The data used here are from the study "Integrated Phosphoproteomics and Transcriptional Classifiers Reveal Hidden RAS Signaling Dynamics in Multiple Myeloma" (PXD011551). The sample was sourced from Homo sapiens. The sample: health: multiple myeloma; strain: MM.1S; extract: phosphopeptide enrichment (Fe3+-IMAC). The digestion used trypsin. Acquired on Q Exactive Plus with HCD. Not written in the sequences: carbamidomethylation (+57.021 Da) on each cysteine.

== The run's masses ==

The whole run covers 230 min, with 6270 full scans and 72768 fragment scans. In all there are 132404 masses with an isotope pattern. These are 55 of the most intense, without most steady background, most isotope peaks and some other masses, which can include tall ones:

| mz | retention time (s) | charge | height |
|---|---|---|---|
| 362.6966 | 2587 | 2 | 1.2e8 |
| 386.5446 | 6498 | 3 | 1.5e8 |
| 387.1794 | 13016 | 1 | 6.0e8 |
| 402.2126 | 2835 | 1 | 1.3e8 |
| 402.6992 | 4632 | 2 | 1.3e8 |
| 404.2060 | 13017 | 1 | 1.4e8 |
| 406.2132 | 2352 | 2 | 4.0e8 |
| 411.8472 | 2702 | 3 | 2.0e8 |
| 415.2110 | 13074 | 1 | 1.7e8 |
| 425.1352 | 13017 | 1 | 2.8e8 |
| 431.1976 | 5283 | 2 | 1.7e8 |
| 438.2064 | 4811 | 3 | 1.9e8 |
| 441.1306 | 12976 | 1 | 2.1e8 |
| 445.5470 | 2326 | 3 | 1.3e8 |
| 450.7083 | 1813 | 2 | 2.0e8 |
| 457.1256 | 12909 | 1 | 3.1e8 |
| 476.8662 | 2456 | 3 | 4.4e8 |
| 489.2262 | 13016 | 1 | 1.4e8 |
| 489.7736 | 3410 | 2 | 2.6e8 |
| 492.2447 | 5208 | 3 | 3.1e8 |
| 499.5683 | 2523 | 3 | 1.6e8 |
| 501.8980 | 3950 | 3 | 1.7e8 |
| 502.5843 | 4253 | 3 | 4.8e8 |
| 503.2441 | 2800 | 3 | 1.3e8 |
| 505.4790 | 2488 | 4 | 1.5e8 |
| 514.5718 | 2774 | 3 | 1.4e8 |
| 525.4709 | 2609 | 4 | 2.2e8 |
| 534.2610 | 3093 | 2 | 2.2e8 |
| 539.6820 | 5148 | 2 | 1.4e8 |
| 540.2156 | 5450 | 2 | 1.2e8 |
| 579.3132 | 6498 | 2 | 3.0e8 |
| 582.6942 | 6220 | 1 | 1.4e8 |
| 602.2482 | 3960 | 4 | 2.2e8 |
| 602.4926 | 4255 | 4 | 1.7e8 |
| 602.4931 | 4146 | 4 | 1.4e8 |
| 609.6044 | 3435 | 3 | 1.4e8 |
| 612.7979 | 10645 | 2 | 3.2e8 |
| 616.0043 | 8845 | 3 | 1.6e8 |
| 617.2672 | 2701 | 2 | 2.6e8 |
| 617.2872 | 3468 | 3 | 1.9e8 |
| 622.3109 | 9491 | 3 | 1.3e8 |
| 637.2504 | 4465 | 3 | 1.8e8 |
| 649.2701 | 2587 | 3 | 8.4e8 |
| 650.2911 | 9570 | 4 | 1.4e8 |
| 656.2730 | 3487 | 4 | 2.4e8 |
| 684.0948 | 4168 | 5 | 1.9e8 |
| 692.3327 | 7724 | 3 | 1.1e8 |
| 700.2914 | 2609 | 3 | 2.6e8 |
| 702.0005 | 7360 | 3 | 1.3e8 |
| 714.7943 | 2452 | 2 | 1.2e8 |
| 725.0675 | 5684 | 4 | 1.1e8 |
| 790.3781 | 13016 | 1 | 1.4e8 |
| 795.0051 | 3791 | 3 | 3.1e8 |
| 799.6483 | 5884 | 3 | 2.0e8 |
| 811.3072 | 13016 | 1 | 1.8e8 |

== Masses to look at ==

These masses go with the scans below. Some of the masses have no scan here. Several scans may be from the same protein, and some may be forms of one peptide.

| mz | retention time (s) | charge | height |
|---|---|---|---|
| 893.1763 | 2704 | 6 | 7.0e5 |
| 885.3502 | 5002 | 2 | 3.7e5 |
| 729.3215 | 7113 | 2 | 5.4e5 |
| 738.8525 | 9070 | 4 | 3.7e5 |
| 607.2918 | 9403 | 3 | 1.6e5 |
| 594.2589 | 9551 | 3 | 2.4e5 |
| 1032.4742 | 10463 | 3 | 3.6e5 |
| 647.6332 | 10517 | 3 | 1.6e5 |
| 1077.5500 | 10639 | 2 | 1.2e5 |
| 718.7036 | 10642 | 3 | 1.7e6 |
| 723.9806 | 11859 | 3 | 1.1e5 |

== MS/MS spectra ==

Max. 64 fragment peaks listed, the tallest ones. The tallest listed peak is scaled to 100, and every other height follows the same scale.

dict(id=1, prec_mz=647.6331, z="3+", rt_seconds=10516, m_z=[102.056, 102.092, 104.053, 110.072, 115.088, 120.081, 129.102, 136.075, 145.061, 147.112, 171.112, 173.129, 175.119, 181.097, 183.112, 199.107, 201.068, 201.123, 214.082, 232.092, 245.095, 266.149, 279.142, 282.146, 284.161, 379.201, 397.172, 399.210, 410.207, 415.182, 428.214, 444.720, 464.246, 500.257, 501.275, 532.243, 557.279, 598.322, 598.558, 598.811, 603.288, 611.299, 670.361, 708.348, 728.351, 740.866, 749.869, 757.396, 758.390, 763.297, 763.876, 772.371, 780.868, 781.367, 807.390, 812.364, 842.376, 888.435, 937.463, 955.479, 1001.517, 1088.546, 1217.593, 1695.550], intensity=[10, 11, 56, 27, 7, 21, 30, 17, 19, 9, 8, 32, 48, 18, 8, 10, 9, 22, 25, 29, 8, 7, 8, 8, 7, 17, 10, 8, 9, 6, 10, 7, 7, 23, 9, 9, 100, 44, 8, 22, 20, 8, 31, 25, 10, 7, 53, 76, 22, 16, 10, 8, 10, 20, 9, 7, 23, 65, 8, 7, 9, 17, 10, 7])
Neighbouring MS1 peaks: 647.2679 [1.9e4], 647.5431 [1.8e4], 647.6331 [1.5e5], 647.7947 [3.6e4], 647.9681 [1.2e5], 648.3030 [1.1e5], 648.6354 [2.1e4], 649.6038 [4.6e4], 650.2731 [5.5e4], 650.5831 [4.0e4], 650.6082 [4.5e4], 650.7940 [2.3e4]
Potential peptides:
* SGSLT(ph)PTESIMSLGTHSR, 99%
Fragment assignments:
| m/z | ion |
|---|---|
| 175.119 | y1 |
| 399.210 | y3 |
| 500.257 | y4 |
| 557.279 | y5 |
| 279.142 | y5++ |
| 670.361 | y6 |
| 757.396 | y7 |
| 379.201 | y7++ |
| 888.435 | y8 |
| 444.720 | y8++ |
| 1001.517 | y9 |
| 1088.546 | y10 |
| 1217.593 | y11 |
| 708.348 | y13++ |
| 145.061 | b2 |
| 232.092 | b3 |
| 749.869 | y14-H3PO4++ |
| 214.082 | b3-H2O |
| 428.214 | b5-H3PO4 |
| 955.479 | b10-H3PO4 |
| 171.112 | int. LG |
| 173.129 | int. SL-CO |
| 181.097 | int. PT-H2O |
| 183.112 | int. SL-H2O |
| 199.107 | int. PT |
| 201.123 | int. SL |
| 415.182 | int. PTES |
| 102.056 | immonium E |
| 104.053 | immonium M |
| 110.072 | immonium H |

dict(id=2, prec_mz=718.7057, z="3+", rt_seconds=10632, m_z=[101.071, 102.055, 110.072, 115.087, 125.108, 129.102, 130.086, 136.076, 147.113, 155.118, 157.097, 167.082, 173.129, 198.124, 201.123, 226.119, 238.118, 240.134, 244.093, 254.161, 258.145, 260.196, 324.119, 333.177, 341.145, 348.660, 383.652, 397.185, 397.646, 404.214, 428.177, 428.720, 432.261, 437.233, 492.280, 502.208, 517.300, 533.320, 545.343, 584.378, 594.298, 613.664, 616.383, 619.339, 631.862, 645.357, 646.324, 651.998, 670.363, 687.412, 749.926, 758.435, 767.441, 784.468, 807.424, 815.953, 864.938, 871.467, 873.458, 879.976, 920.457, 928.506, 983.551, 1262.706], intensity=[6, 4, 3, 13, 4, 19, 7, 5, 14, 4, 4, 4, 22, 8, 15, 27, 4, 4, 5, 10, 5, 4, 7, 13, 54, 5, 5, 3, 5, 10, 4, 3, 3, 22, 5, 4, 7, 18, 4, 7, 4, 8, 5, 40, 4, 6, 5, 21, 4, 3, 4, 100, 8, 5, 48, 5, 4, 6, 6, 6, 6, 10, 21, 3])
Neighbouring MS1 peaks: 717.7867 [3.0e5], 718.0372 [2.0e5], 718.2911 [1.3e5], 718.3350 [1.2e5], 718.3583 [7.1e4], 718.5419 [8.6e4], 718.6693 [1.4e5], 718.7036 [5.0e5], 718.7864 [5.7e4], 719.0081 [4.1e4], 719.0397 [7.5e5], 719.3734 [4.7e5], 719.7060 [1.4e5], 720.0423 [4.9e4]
Potential peptides:
* LSPQDPRPLS(ph)PGALQLAGEK, 99%
Fragment assignments:
| m/z | ion |
|---|---|
| 147.113 | y1 |
| 333.177 | y3 |
| 404.214 | y4 |
| 517.300 | y5 |
| 645.357 | y6 |
| 758.435 | y7 |
| 983.551 | y10 |
| 492.280 | y10++ |
| 807.424 | y15++ |
| 864.938 | y16++ |
| 651.998 | y18+++ |
| 201.123 | b2 |
| 129.102 | y1-H2O |
| 130.086 | y1-NH3 |
| 258.145 | y2-H2O |
| 1262.706 | y13-H3PO4 |
| 631.862 | y13-H3PO4++ |
| 815.953 | y16-H3PO4++ |
| 879.976 | y17-H3PO4++ |
| 920.457 | y17-NH3++ |
| 928.506 | y18-H3PO4++ |
| 873.458 | b8-H2O |
| 437.233 | b8-H2O++ |
| 173.129 | a2 |
| 198.124 | int. PQ-CO |
| 226.119 | int. PQ |
| 244.093 | int. QD |
| 254.161 | int. PR |
| 341.145 | int. PQD |
| 428.177 | int. SPQD |
| 594.298 | int. PQDPR |
| 101.071 | immonium Q |
| 102.055 | immonium E |

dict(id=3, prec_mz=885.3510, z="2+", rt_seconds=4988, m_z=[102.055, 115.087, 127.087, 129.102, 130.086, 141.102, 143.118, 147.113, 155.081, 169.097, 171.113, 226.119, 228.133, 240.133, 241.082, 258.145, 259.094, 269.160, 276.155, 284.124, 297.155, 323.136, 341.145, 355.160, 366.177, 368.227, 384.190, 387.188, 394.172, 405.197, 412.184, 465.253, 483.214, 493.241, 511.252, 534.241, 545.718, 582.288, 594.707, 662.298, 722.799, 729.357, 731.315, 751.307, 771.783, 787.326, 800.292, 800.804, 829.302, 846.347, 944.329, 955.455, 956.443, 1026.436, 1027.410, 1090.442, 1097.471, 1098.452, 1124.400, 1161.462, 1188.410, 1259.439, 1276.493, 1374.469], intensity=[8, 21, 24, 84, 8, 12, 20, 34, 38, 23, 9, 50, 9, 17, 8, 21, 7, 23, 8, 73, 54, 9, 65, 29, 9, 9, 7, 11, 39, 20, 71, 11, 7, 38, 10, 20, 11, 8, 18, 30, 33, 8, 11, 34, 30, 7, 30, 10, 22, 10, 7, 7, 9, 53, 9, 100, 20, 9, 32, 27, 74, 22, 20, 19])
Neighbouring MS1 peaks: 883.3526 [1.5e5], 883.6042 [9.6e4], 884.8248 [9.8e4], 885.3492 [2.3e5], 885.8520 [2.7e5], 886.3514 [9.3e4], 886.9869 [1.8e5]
Potential peptides:
* VAGPADAPM(ox)DS(ph)GAEEEK, 99%
Fragment assignments:
| m/z | ion |
|---|---|
| 147.113 | y1 |
| 276.155 | y2 |
| 405.197 | y3 |
| 534.241 | y4 |
| 662.298 | y6 |
| 829.302 | y7 |
| 944.329 | y8 |
| 1188.410 | y10 |
| 594.707 | y10++ |
| 1259.439 | y11 |
| 1374.469 | y12 |
| 771.783 | y14++ |
| 800.292 | y15++ |
| 171.113 | b2 |
| 228.133 | b3 |
| 511.252 | b6 |
| 582.288 | b7 |
| 129.102 | y1-H2O |
| 130.086 | y1-NH3 |
| 258.145 | y2-H2O |
| 387.188 | y3-H2O |
| 731.315 | y7-H3PO4 |
| 846.347 | y8-H3PO4 |
| 1090.442 | y10-H3PO4 |
| 545.718 | y10-H3PO4++ |
| 1161.462 | y11-H3PO4 |
| 1276.493 | y12-H3PO4 |
| 722.799 | y14-H3PO4++ |
| 751.307 | y15-H3PO4++ |
| 493.241 | b6-H2O |
| 143.118 | a2 |
| 127.087 | int. GP-CO |
| 141.102 | int. PA-CO |
| 155.081 | int. GP |
| 169.097 | int. PA |
| 226.119 | int. AGP |
| 241.082 | int. EE-H2O |
| 259.094 | int. EE |
| 284.124 | int. PAD |
| 297.155 | int. AGPA |
| 341.145 | int. GPAD |
| 355.160 | int. PADA |
| 102.055 | immonium E |

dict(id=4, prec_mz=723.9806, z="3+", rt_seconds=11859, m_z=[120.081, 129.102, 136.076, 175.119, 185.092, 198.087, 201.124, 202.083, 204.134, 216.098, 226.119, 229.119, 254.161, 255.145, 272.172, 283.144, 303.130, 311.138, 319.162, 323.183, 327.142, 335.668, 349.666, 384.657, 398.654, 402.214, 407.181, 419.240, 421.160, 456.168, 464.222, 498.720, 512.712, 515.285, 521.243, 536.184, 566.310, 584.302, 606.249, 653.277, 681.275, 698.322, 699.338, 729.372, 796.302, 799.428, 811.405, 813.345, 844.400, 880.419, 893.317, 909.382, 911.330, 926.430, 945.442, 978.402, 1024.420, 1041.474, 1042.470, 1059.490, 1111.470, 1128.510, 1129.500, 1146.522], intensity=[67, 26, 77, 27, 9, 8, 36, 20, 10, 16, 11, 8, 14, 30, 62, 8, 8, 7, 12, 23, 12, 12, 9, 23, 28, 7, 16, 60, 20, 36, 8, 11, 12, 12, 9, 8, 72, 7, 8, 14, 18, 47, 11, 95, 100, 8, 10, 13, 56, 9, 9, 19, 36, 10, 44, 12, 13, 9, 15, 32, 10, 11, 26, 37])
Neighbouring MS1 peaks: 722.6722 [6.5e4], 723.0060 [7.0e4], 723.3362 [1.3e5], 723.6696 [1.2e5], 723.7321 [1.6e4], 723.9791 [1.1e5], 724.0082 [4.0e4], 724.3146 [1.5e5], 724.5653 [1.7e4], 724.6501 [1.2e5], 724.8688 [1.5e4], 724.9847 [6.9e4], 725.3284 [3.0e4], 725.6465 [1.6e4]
Potential peptides:
* DPRS(ph)PYDISNTDYFFPR, 99%
Fragment assignments:
| m/z | ion |
|---|---|
| 175.119 | y1 |
| 272.172 | y2 |
| 419.240 | y3 |
| 566.310 | y4 |
| 729.372 | y5 |
| 844.400 | y6 |
| 945.442 | y7 |
| 1059.490 | y8 |
| 1146.522 | y9 |
| 536.184 | b4 |
| 796.302 | b6 |
| 398.654 | b6++ |
| 911.330 | b7 |
| 456.168 | b7++ |
| 1024.420 | b8 |
| 512.712 | b8++ |
| 254.161 | y2-H2O |
| 255.145 | y2-NH3 |
| 402.214 | y3-NH3 |
| 464.222 | y7-H2O++ |
| 1041.474 | y8-H2O |
| 1042.470 | y8-NH3 |
| 521.243 | y8-H2O++ |
| 1128.510 | y9-H2O |
| 1129.500 | y9-NH3 |
| 698.322 | b6-H3PO4 |
| 349.666 | b6-H3PO4++ |
| 813.345 | b7-H3PO4 |
| 893.317 | b7-H2O |
| 407.181 | b7-H3PO4++ |
| 926.430 | b8-H3PO4 |
| 185.092 | a2 |
| 198.087 | int. NT-H2O |
| 201.124 | int. IS |
| 202.083 | int. SN |
| 216.098 | int. NT |
| 229.119 | int. DI |
| 283.144 | int. YF-CO |
| 303.130 | int. SNT |
| 311.138 | int. YF |
| 421.160 | int. PRS(ph) |
| 681.275 | int. PRS(ph)PY |
| 120.081 | immonium F |
| 136.076 | immonium Y |

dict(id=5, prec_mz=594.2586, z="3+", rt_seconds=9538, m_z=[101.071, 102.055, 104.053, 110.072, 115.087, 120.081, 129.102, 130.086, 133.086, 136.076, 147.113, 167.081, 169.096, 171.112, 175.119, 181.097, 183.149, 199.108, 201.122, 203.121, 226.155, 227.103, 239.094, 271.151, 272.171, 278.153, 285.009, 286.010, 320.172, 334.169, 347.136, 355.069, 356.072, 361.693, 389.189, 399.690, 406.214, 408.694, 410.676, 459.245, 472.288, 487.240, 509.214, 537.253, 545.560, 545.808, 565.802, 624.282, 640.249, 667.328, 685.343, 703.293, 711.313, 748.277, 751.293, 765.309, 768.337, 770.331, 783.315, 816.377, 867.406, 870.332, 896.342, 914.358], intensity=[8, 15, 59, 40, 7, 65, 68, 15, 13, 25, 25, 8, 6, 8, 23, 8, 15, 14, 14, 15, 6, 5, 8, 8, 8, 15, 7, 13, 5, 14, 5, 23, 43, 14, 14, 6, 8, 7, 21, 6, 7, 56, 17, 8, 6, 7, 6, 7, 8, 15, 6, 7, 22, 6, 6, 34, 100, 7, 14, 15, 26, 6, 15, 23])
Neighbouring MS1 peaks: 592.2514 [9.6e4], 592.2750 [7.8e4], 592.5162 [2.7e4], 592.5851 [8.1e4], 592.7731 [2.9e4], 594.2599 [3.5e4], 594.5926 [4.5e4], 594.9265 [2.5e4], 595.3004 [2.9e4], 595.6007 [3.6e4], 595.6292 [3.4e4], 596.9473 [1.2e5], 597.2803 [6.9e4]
Potential peptides:
* NRS(ph)FPTMVGSSMQMK, 99%
Fragment assignments:
| m/z | ion |
|---|---|
| 147.113 | y1 |
| 278.153 | y2 |
| 406.214 | y3 |
| 537.253 | y4 |
| 624.282 | y5 |
| 711.313 | y6 |
| 768.337 | y7 |
| 867.406 | y8 |
| 271.151 | b2 |
| 783.315 | b6 |
| 914.358 | b7 |
| 129.102 | y1-H2O |
| 130.086 | y1-NH3 |
| 389.189 | y3-NH3 |
| 487.240 | b4-H3PO4 |
| 685.343 | b6-H3PO4 |
| 765.309 | b6-H2O |
| 816.377 | b7-H3PO4 |
| 896.342 | b7-H2O |
| 408.694 | b7-H3PO4++ |
| 171.112 | int. PT-CO |
| 181.097 | int. PT-H2O |
| 199.108 | int. PT |
| 347.136 | int. SMQ |
| 101.071 | immonium Q |
| 104.053 | immonium M |
| 120.081 | immonium F |

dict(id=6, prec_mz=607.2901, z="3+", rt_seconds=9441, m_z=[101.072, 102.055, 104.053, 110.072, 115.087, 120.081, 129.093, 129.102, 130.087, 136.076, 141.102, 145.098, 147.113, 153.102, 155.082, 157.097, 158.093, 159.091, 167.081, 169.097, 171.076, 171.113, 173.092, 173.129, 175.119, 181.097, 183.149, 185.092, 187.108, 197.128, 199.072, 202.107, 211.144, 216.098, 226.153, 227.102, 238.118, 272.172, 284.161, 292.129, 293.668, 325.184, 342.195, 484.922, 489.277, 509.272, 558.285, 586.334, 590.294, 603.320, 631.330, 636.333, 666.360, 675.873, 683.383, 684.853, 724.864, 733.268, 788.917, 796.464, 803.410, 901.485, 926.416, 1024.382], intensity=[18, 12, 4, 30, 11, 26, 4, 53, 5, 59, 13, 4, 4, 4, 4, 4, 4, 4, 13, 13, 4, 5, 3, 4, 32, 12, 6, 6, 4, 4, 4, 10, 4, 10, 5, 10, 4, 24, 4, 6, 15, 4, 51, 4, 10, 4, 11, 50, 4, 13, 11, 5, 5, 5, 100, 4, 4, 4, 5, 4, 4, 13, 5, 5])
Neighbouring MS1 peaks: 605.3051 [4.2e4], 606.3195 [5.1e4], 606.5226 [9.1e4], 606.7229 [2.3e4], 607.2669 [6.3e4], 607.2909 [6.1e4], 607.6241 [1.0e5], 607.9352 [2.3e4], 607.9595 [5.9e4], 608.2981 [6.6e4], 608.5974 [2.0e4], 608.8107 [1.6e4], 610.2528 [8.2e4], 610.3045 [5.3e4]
Potential peptides:
* SPHS(ph)PFYQLPPSVQR, 55%
* S(ph)PHSPFYQLPPSVQR, 40%
Fragment assignments (best match):
| m/z | ion |
|---|---|
| 175.119 | y1 |
| 489.277 | y4 |
| 586.334 | y5 |
| 293.668 | y5++ |
| 683.383 | y6 |
| 342.195 | y6++ |
| 796.464 | y7 |
| 666.360 | y11++ |
| 185.092 | b2 |
| 733.268 | b6 |
| 1024.382 | b8 |
| 158.093 | y1-NH3 |
| 167.081 | b2-H2O |
| 926.416 | b8-H3PO4 |
| 157.097 | a2 |
| 169.097 | int. SV-H2O |
| 183.149 | int. LP-CO |
| 187.108 | int. SV |
| 211.144 | int. LP |
| 284.161 | int. PSV |
| 292.129 | int. YQ |
| 509.272 | int. PPSVQ |
| 101.072 | immonium Q |
| 110.072 | immonium H |
| 120.081 | immonium F |
| 136.076 | immonium Y |

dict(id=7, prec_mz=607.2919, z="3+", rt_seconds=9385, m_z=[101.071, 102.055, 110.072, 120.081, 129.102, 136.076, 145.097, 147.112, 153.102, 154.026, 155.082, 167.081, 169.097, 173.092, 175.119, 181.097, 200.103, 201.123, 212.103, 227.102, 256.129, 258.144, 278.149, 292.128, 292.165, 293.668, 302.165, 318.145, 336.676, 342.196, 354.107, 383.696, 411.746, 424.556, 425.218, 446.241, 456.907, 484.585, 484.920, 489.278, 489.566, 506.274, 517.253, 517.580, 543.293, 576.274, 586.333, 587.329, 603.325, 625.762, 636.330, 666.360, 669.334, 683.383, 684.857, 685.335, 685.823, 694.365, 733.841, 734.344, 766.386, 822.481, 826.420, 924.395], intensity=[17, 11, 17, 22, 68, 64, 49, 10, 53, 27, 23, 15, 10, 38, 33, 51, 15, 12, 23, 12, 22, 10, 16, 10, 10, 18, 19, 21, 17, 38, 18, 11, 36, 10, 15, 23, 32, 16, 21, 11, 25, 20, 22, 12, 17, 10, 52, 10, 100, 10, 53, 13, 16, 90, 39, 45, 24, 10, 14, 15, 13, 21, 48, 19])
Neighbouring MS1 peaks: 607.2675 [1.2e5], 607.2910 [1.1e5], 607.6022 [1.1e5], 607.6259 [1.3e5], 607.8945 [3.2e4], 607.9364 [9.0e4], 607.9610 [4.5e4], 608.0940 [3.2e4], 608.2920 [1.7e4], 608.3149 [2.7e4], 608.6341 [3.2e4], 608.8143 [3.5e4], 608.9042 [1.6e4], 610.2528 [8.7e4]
Potential peptides:
* S(ph)PHSPFYQLPPSVQR, 60%
* SPHS(ph)PFYQLPPSVQR, 30%
* SPHSPFY(ph)QLPPSVQR, 5%
Fragment assignments (best match):
| m/z | ion |
|---|---|
| 175.119 | y1 |
| 489.278 | y4 |
| 586.333 | y5 |
| 293.668 | y5++ |
| 683.383 | y6 |
| 342.196 | y6++ |
| 666.360 | y11++ |
| 167.081 | b2-H3PO4 |
| 101.071 | immonium Q |
| 110.072 | immonium H |
| 120.081 | immonium F |
| 136.076 | immonium Y |

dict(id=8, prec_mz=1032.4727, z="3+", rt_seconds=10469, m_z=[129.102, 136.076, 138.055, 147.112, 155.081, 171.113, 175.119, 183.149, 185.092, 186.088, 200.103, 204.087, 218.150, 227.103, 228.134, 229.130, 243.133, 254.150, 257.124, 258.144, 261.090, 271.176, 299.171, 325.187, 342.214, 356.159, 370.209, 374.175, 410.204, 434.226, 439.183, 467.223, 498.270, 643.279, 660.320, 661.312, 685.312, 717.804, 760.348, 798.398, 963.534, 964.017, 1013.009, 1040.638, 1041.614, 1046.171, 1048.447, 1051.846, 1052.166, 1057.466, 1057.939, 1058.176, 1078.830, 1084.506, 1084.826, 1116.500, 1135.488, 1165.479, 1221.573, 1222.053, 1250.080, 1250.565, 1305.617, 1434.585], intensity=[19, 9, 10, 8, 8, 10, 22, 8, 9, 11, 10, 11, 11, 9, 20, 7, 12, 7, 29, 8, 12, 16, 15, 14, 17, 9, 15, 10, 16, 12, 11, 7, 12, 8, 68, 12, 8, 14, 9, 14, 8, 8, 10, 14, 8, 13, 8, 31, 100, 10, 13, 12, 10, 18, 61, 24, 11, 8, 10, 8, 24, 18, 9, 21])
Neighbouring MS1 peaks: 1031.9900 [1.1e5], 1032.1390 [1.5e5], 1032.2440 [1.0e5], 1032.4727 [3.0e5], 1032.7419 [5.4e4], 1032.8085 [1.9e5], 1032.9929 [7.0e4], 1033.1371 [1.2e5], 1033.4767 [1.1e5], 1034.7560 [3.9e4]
Potential peptides:
* LGGAAQGPLPEASKGDLPSDSGFS(ph)DPESEAK via the M+1 peak, 75%
* LGGAAQGPLPEASKGDLPSDS(ph)GFSDPESEAK via the M+1 peak, 20%
Fragment assignments (best match):
| m/z | ion |
|---|---|
| 147.112 | y1 |
| 218.150 | y2 |
| 434.226 | y4 |
| 660.320 | y6 |
| 171.113 | b2 |
| 228.134 | b3 |
| 299.171 | b4 |
| 370.209 | b5 |
| 498.270 | b6 |
| 129.102 | y1-H2O |
| 1135.488 | y11-H3PO4 |
| 717.804 | y14-H3PO4++ |
| 1116.500 | y22-H3PO4++ |
| 1221.573 | y24-H3PO4++ |
| 1250.080 | y25-H3PO4++ |
| 271.176 | a4 |
| 342.214 | a5 |
| 186.088 | int. GGA |
| 200.103 | int. GAA |
| 257.124 | int. AQG |

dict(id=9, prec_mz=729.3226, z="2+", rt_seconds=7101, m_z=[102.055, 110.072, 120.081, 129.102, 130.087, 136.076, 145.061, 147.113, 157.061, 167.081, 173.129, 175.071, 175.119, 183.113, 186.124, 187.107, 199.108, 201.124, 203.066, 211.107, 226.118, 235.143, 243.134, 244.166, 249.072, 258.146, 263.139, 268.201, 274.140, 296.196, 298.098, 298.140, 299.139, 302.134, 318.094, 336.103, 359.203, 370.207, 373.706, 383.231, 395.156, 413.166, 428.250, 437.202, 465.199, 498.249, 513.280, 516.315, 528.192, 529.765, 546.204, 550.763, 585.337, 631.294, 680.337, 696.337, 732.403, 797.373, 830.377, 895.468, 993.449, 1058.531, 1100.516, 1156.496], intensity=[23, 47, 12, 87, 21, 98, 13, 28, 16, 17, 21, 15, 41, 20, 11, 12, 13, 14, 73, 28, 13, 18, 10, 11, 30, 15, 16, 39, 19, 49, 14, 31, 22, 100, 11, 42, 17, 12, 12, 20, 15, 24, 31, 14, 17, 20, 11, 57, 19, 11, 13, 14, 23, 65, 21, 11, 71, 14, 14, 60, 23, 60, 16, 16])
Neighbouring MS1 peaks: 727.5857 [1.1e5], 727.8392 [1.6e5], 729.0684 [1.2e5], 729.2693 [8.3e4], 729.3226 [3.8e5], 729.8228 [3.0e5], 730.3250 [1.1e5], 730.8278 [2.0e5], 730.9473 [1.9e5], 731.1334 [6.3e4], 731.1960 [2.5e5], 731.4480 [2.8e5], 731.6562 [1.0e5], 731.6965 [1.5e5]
Potential peptides:
* SDVYYFS(ph)PSGKK, 99%
Fragment assignments:
| m/z | ion |
|---|---|
| 147.113 | y1 |
| 516.315 | y5 |
| 830.377 | y7 |
| 993.449 | y8 |
| 1156.496 | y9 |
| 203.066 | b2 |
| 302.134 | b3 |
| 465.199 | b4 |
| 129.102 | y1-H2O |
| 130.087 | y1-NH3 |
| 585.337 | y6-H3PO4 |
| 732.403 | y7-H3PO4 |
| 895.468 | y8-H3PO4 |
| 1058.531 | y9-H3PO4 |
| 529.765 | y9-H3PO4++ |
| 175.071 | a2 |
| 274.140 | a3 |
| 437.202 | a4 |
| 680.337 | p-H3PO4++ |
| 145.061 | int. SG |
| 186.124 | int. GK |
| 235.143 | int. VY-CO |
| 263.139 | int. VY |
| 370.207 | int. PSGK |
| 120.081 | immonium F |
| 136.076 | immonium Y |

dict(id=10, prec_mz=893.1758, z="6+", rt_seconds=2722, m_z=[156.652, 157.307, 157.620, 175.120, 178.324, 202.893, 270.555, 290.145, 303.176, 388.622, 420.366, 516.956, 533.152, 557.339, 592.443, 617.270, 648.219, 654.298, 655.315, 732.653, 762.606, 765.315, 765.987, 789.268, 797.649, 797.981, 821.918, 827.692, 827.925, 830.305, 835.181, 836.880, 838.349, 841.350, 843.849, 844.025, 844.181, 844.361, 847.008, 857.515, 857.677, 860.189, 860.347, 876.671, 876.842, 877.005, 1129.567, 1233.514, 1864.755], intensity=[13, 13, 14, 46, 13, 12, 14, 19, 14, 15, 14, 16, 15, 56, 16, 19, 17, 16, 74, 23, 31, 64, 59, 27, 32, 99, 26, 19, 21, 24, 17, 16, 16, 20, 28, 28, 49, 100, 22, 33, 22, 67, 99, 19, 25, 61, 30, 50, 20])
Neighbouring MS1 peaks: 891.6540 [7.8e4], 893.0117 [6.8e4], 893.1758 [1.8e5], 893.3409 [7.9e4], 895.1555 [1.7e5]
Potential peptides: unidentified

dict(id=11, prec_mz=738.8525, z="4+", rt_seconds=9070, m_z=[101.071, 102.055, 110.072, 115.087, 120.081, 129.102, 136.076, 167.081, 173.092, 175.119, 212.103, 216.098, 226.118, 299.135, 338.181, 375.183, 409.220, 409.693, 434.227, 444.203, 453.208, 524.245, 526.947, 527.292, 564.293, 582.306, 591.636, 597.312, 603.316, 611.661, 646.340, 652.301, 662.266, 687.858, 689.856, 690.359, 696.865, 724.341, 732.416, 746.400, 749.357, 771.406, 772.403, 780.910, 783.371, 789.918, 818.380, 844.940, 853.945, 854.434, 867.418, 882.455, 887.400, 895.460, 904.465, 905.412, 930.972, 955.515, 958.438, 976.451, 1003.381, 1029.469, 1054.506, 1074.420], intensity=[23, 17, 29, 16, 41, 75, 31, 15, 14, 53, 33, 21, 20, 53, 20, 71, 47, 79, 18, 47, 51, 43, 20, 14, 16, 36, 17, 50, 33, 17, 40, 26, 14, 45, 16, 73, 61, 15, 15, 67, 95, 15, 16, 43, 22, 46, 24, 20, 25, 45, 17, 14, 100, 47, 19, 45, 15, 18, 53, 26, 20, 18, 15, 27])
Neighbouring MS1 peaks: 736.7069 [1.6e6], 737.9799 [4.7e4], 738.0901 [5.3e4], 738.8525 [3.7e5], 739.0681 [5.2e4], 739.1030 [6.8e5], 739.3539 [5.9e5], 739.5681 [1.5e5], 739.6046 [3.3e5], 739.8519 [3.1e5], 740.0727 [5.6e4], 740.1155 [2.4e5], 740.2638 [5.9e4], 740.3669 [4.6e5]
Potential peptides:
* KNQTALDALHAQTVSQTAASS(ph)PQDAYR, 99%
Fragment assignments:
| m/z | ion |
|---|---|
| 175.119 | y1 |
| 338.181 | y2 |
| 409.220 | y3 |
| 524.245 | y4 |
| 652.301 | y5 |
| 749.357 | y6 |
| 375.183 | y6++ |
| 1003.381 | y8 |
| 1074.420 | y9 |
| 771.406 | b7 |
| 955.515 | b9 |
| 582.306 | b11++ |
| 646.340 | b12++ |
| 696.865 | b13++ |
| 746.400 | b14++ |
| 789.918 | b15++ |
| 526.947 | b15+++ |
| 853.945 | b16++ |
| 904.465 | b17++ |
| 603.316 | b17+++ |
| 818.380 | y7-H3PO4 |
| 409.693 | y7-H3PO4++ |
| 905.412 | y8-H3PO4 |
| 453.208 | y8-H3PO4++ |
| 976.451 | y9-H3PO4 |
| 226.118 | b2-NH3 |
| 687.858 | b13-H2O++ |
| 780.910 | b15-H2O++ |
| 844.940 | b16-H2O++ |
| 895.460 | b17-H2O++ |
| 930.972 | b18-H2O++ |
| 173.092 | int. TA |
| 216.098 | int. SQ |
| 101.071 | immonium Q |
| 110.072 | immonium H |
| 136.076 | immonium Y |

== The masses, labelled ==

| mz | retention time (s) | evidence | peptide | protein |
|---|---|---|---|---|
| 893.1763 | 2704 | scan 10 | no label | - |
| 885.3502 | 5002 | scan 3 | VAGPADAPM(ox)DS(ph)GAEEEK | DOT1L |
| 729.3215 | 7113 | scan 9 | SDVYYFS(ph)PSGKK | MBD2 |
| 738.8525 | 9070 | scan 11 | KNQTALDALHAQTVSQTAASS(ph)PQDAYR | DOT1L |
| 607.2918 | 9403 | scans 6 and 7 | S(ph)PHSPFYQLPPSVQR (site uncertain) | DOT1L |
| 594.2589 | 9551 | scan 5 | NRS(ph)FPTMVGSSMQMK | TRAK1 |
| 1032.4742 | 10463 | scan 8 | LGGAAQGPLPEASKGDLPSDSGFS(ph)DPESEAK via the M+1 peak (site uncertain) | DOT1L |
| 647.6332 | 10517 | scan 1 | SGSLT(ph)PTESIMSLGTHSR | TRAK1 |
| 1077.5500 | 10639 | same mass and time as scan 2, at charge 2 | LSPQDPRPLS(ph)PGALQLAGEK | DOT1L |
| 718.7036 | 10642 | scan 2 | LSPQDPRPLS(ph)PGALQLAGEK | DOT1L |
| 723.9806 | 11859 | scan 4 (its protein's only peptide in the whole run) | DPRS(ph)PYDISNTDYFFPR | IL6R (rests on one peptide) |

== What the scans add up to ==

- Scans 1 and 5: 2 peptides of Trafficking kinesin-binding protein 1 (TRAK1, Q9UPV9). These scans cover residues 535-552 and 917-931 of its 953 residues.
- Scans 2, 3, 6, 7, 8 and 11: 5 peptides of Histone-lysine N-methyltransferase, H3 lysine-79 specific (DOT1L, Q8TEK3). These scans cover residues 364-380, 428-469, 825-844 and 1012-1042 of its 1537 residues.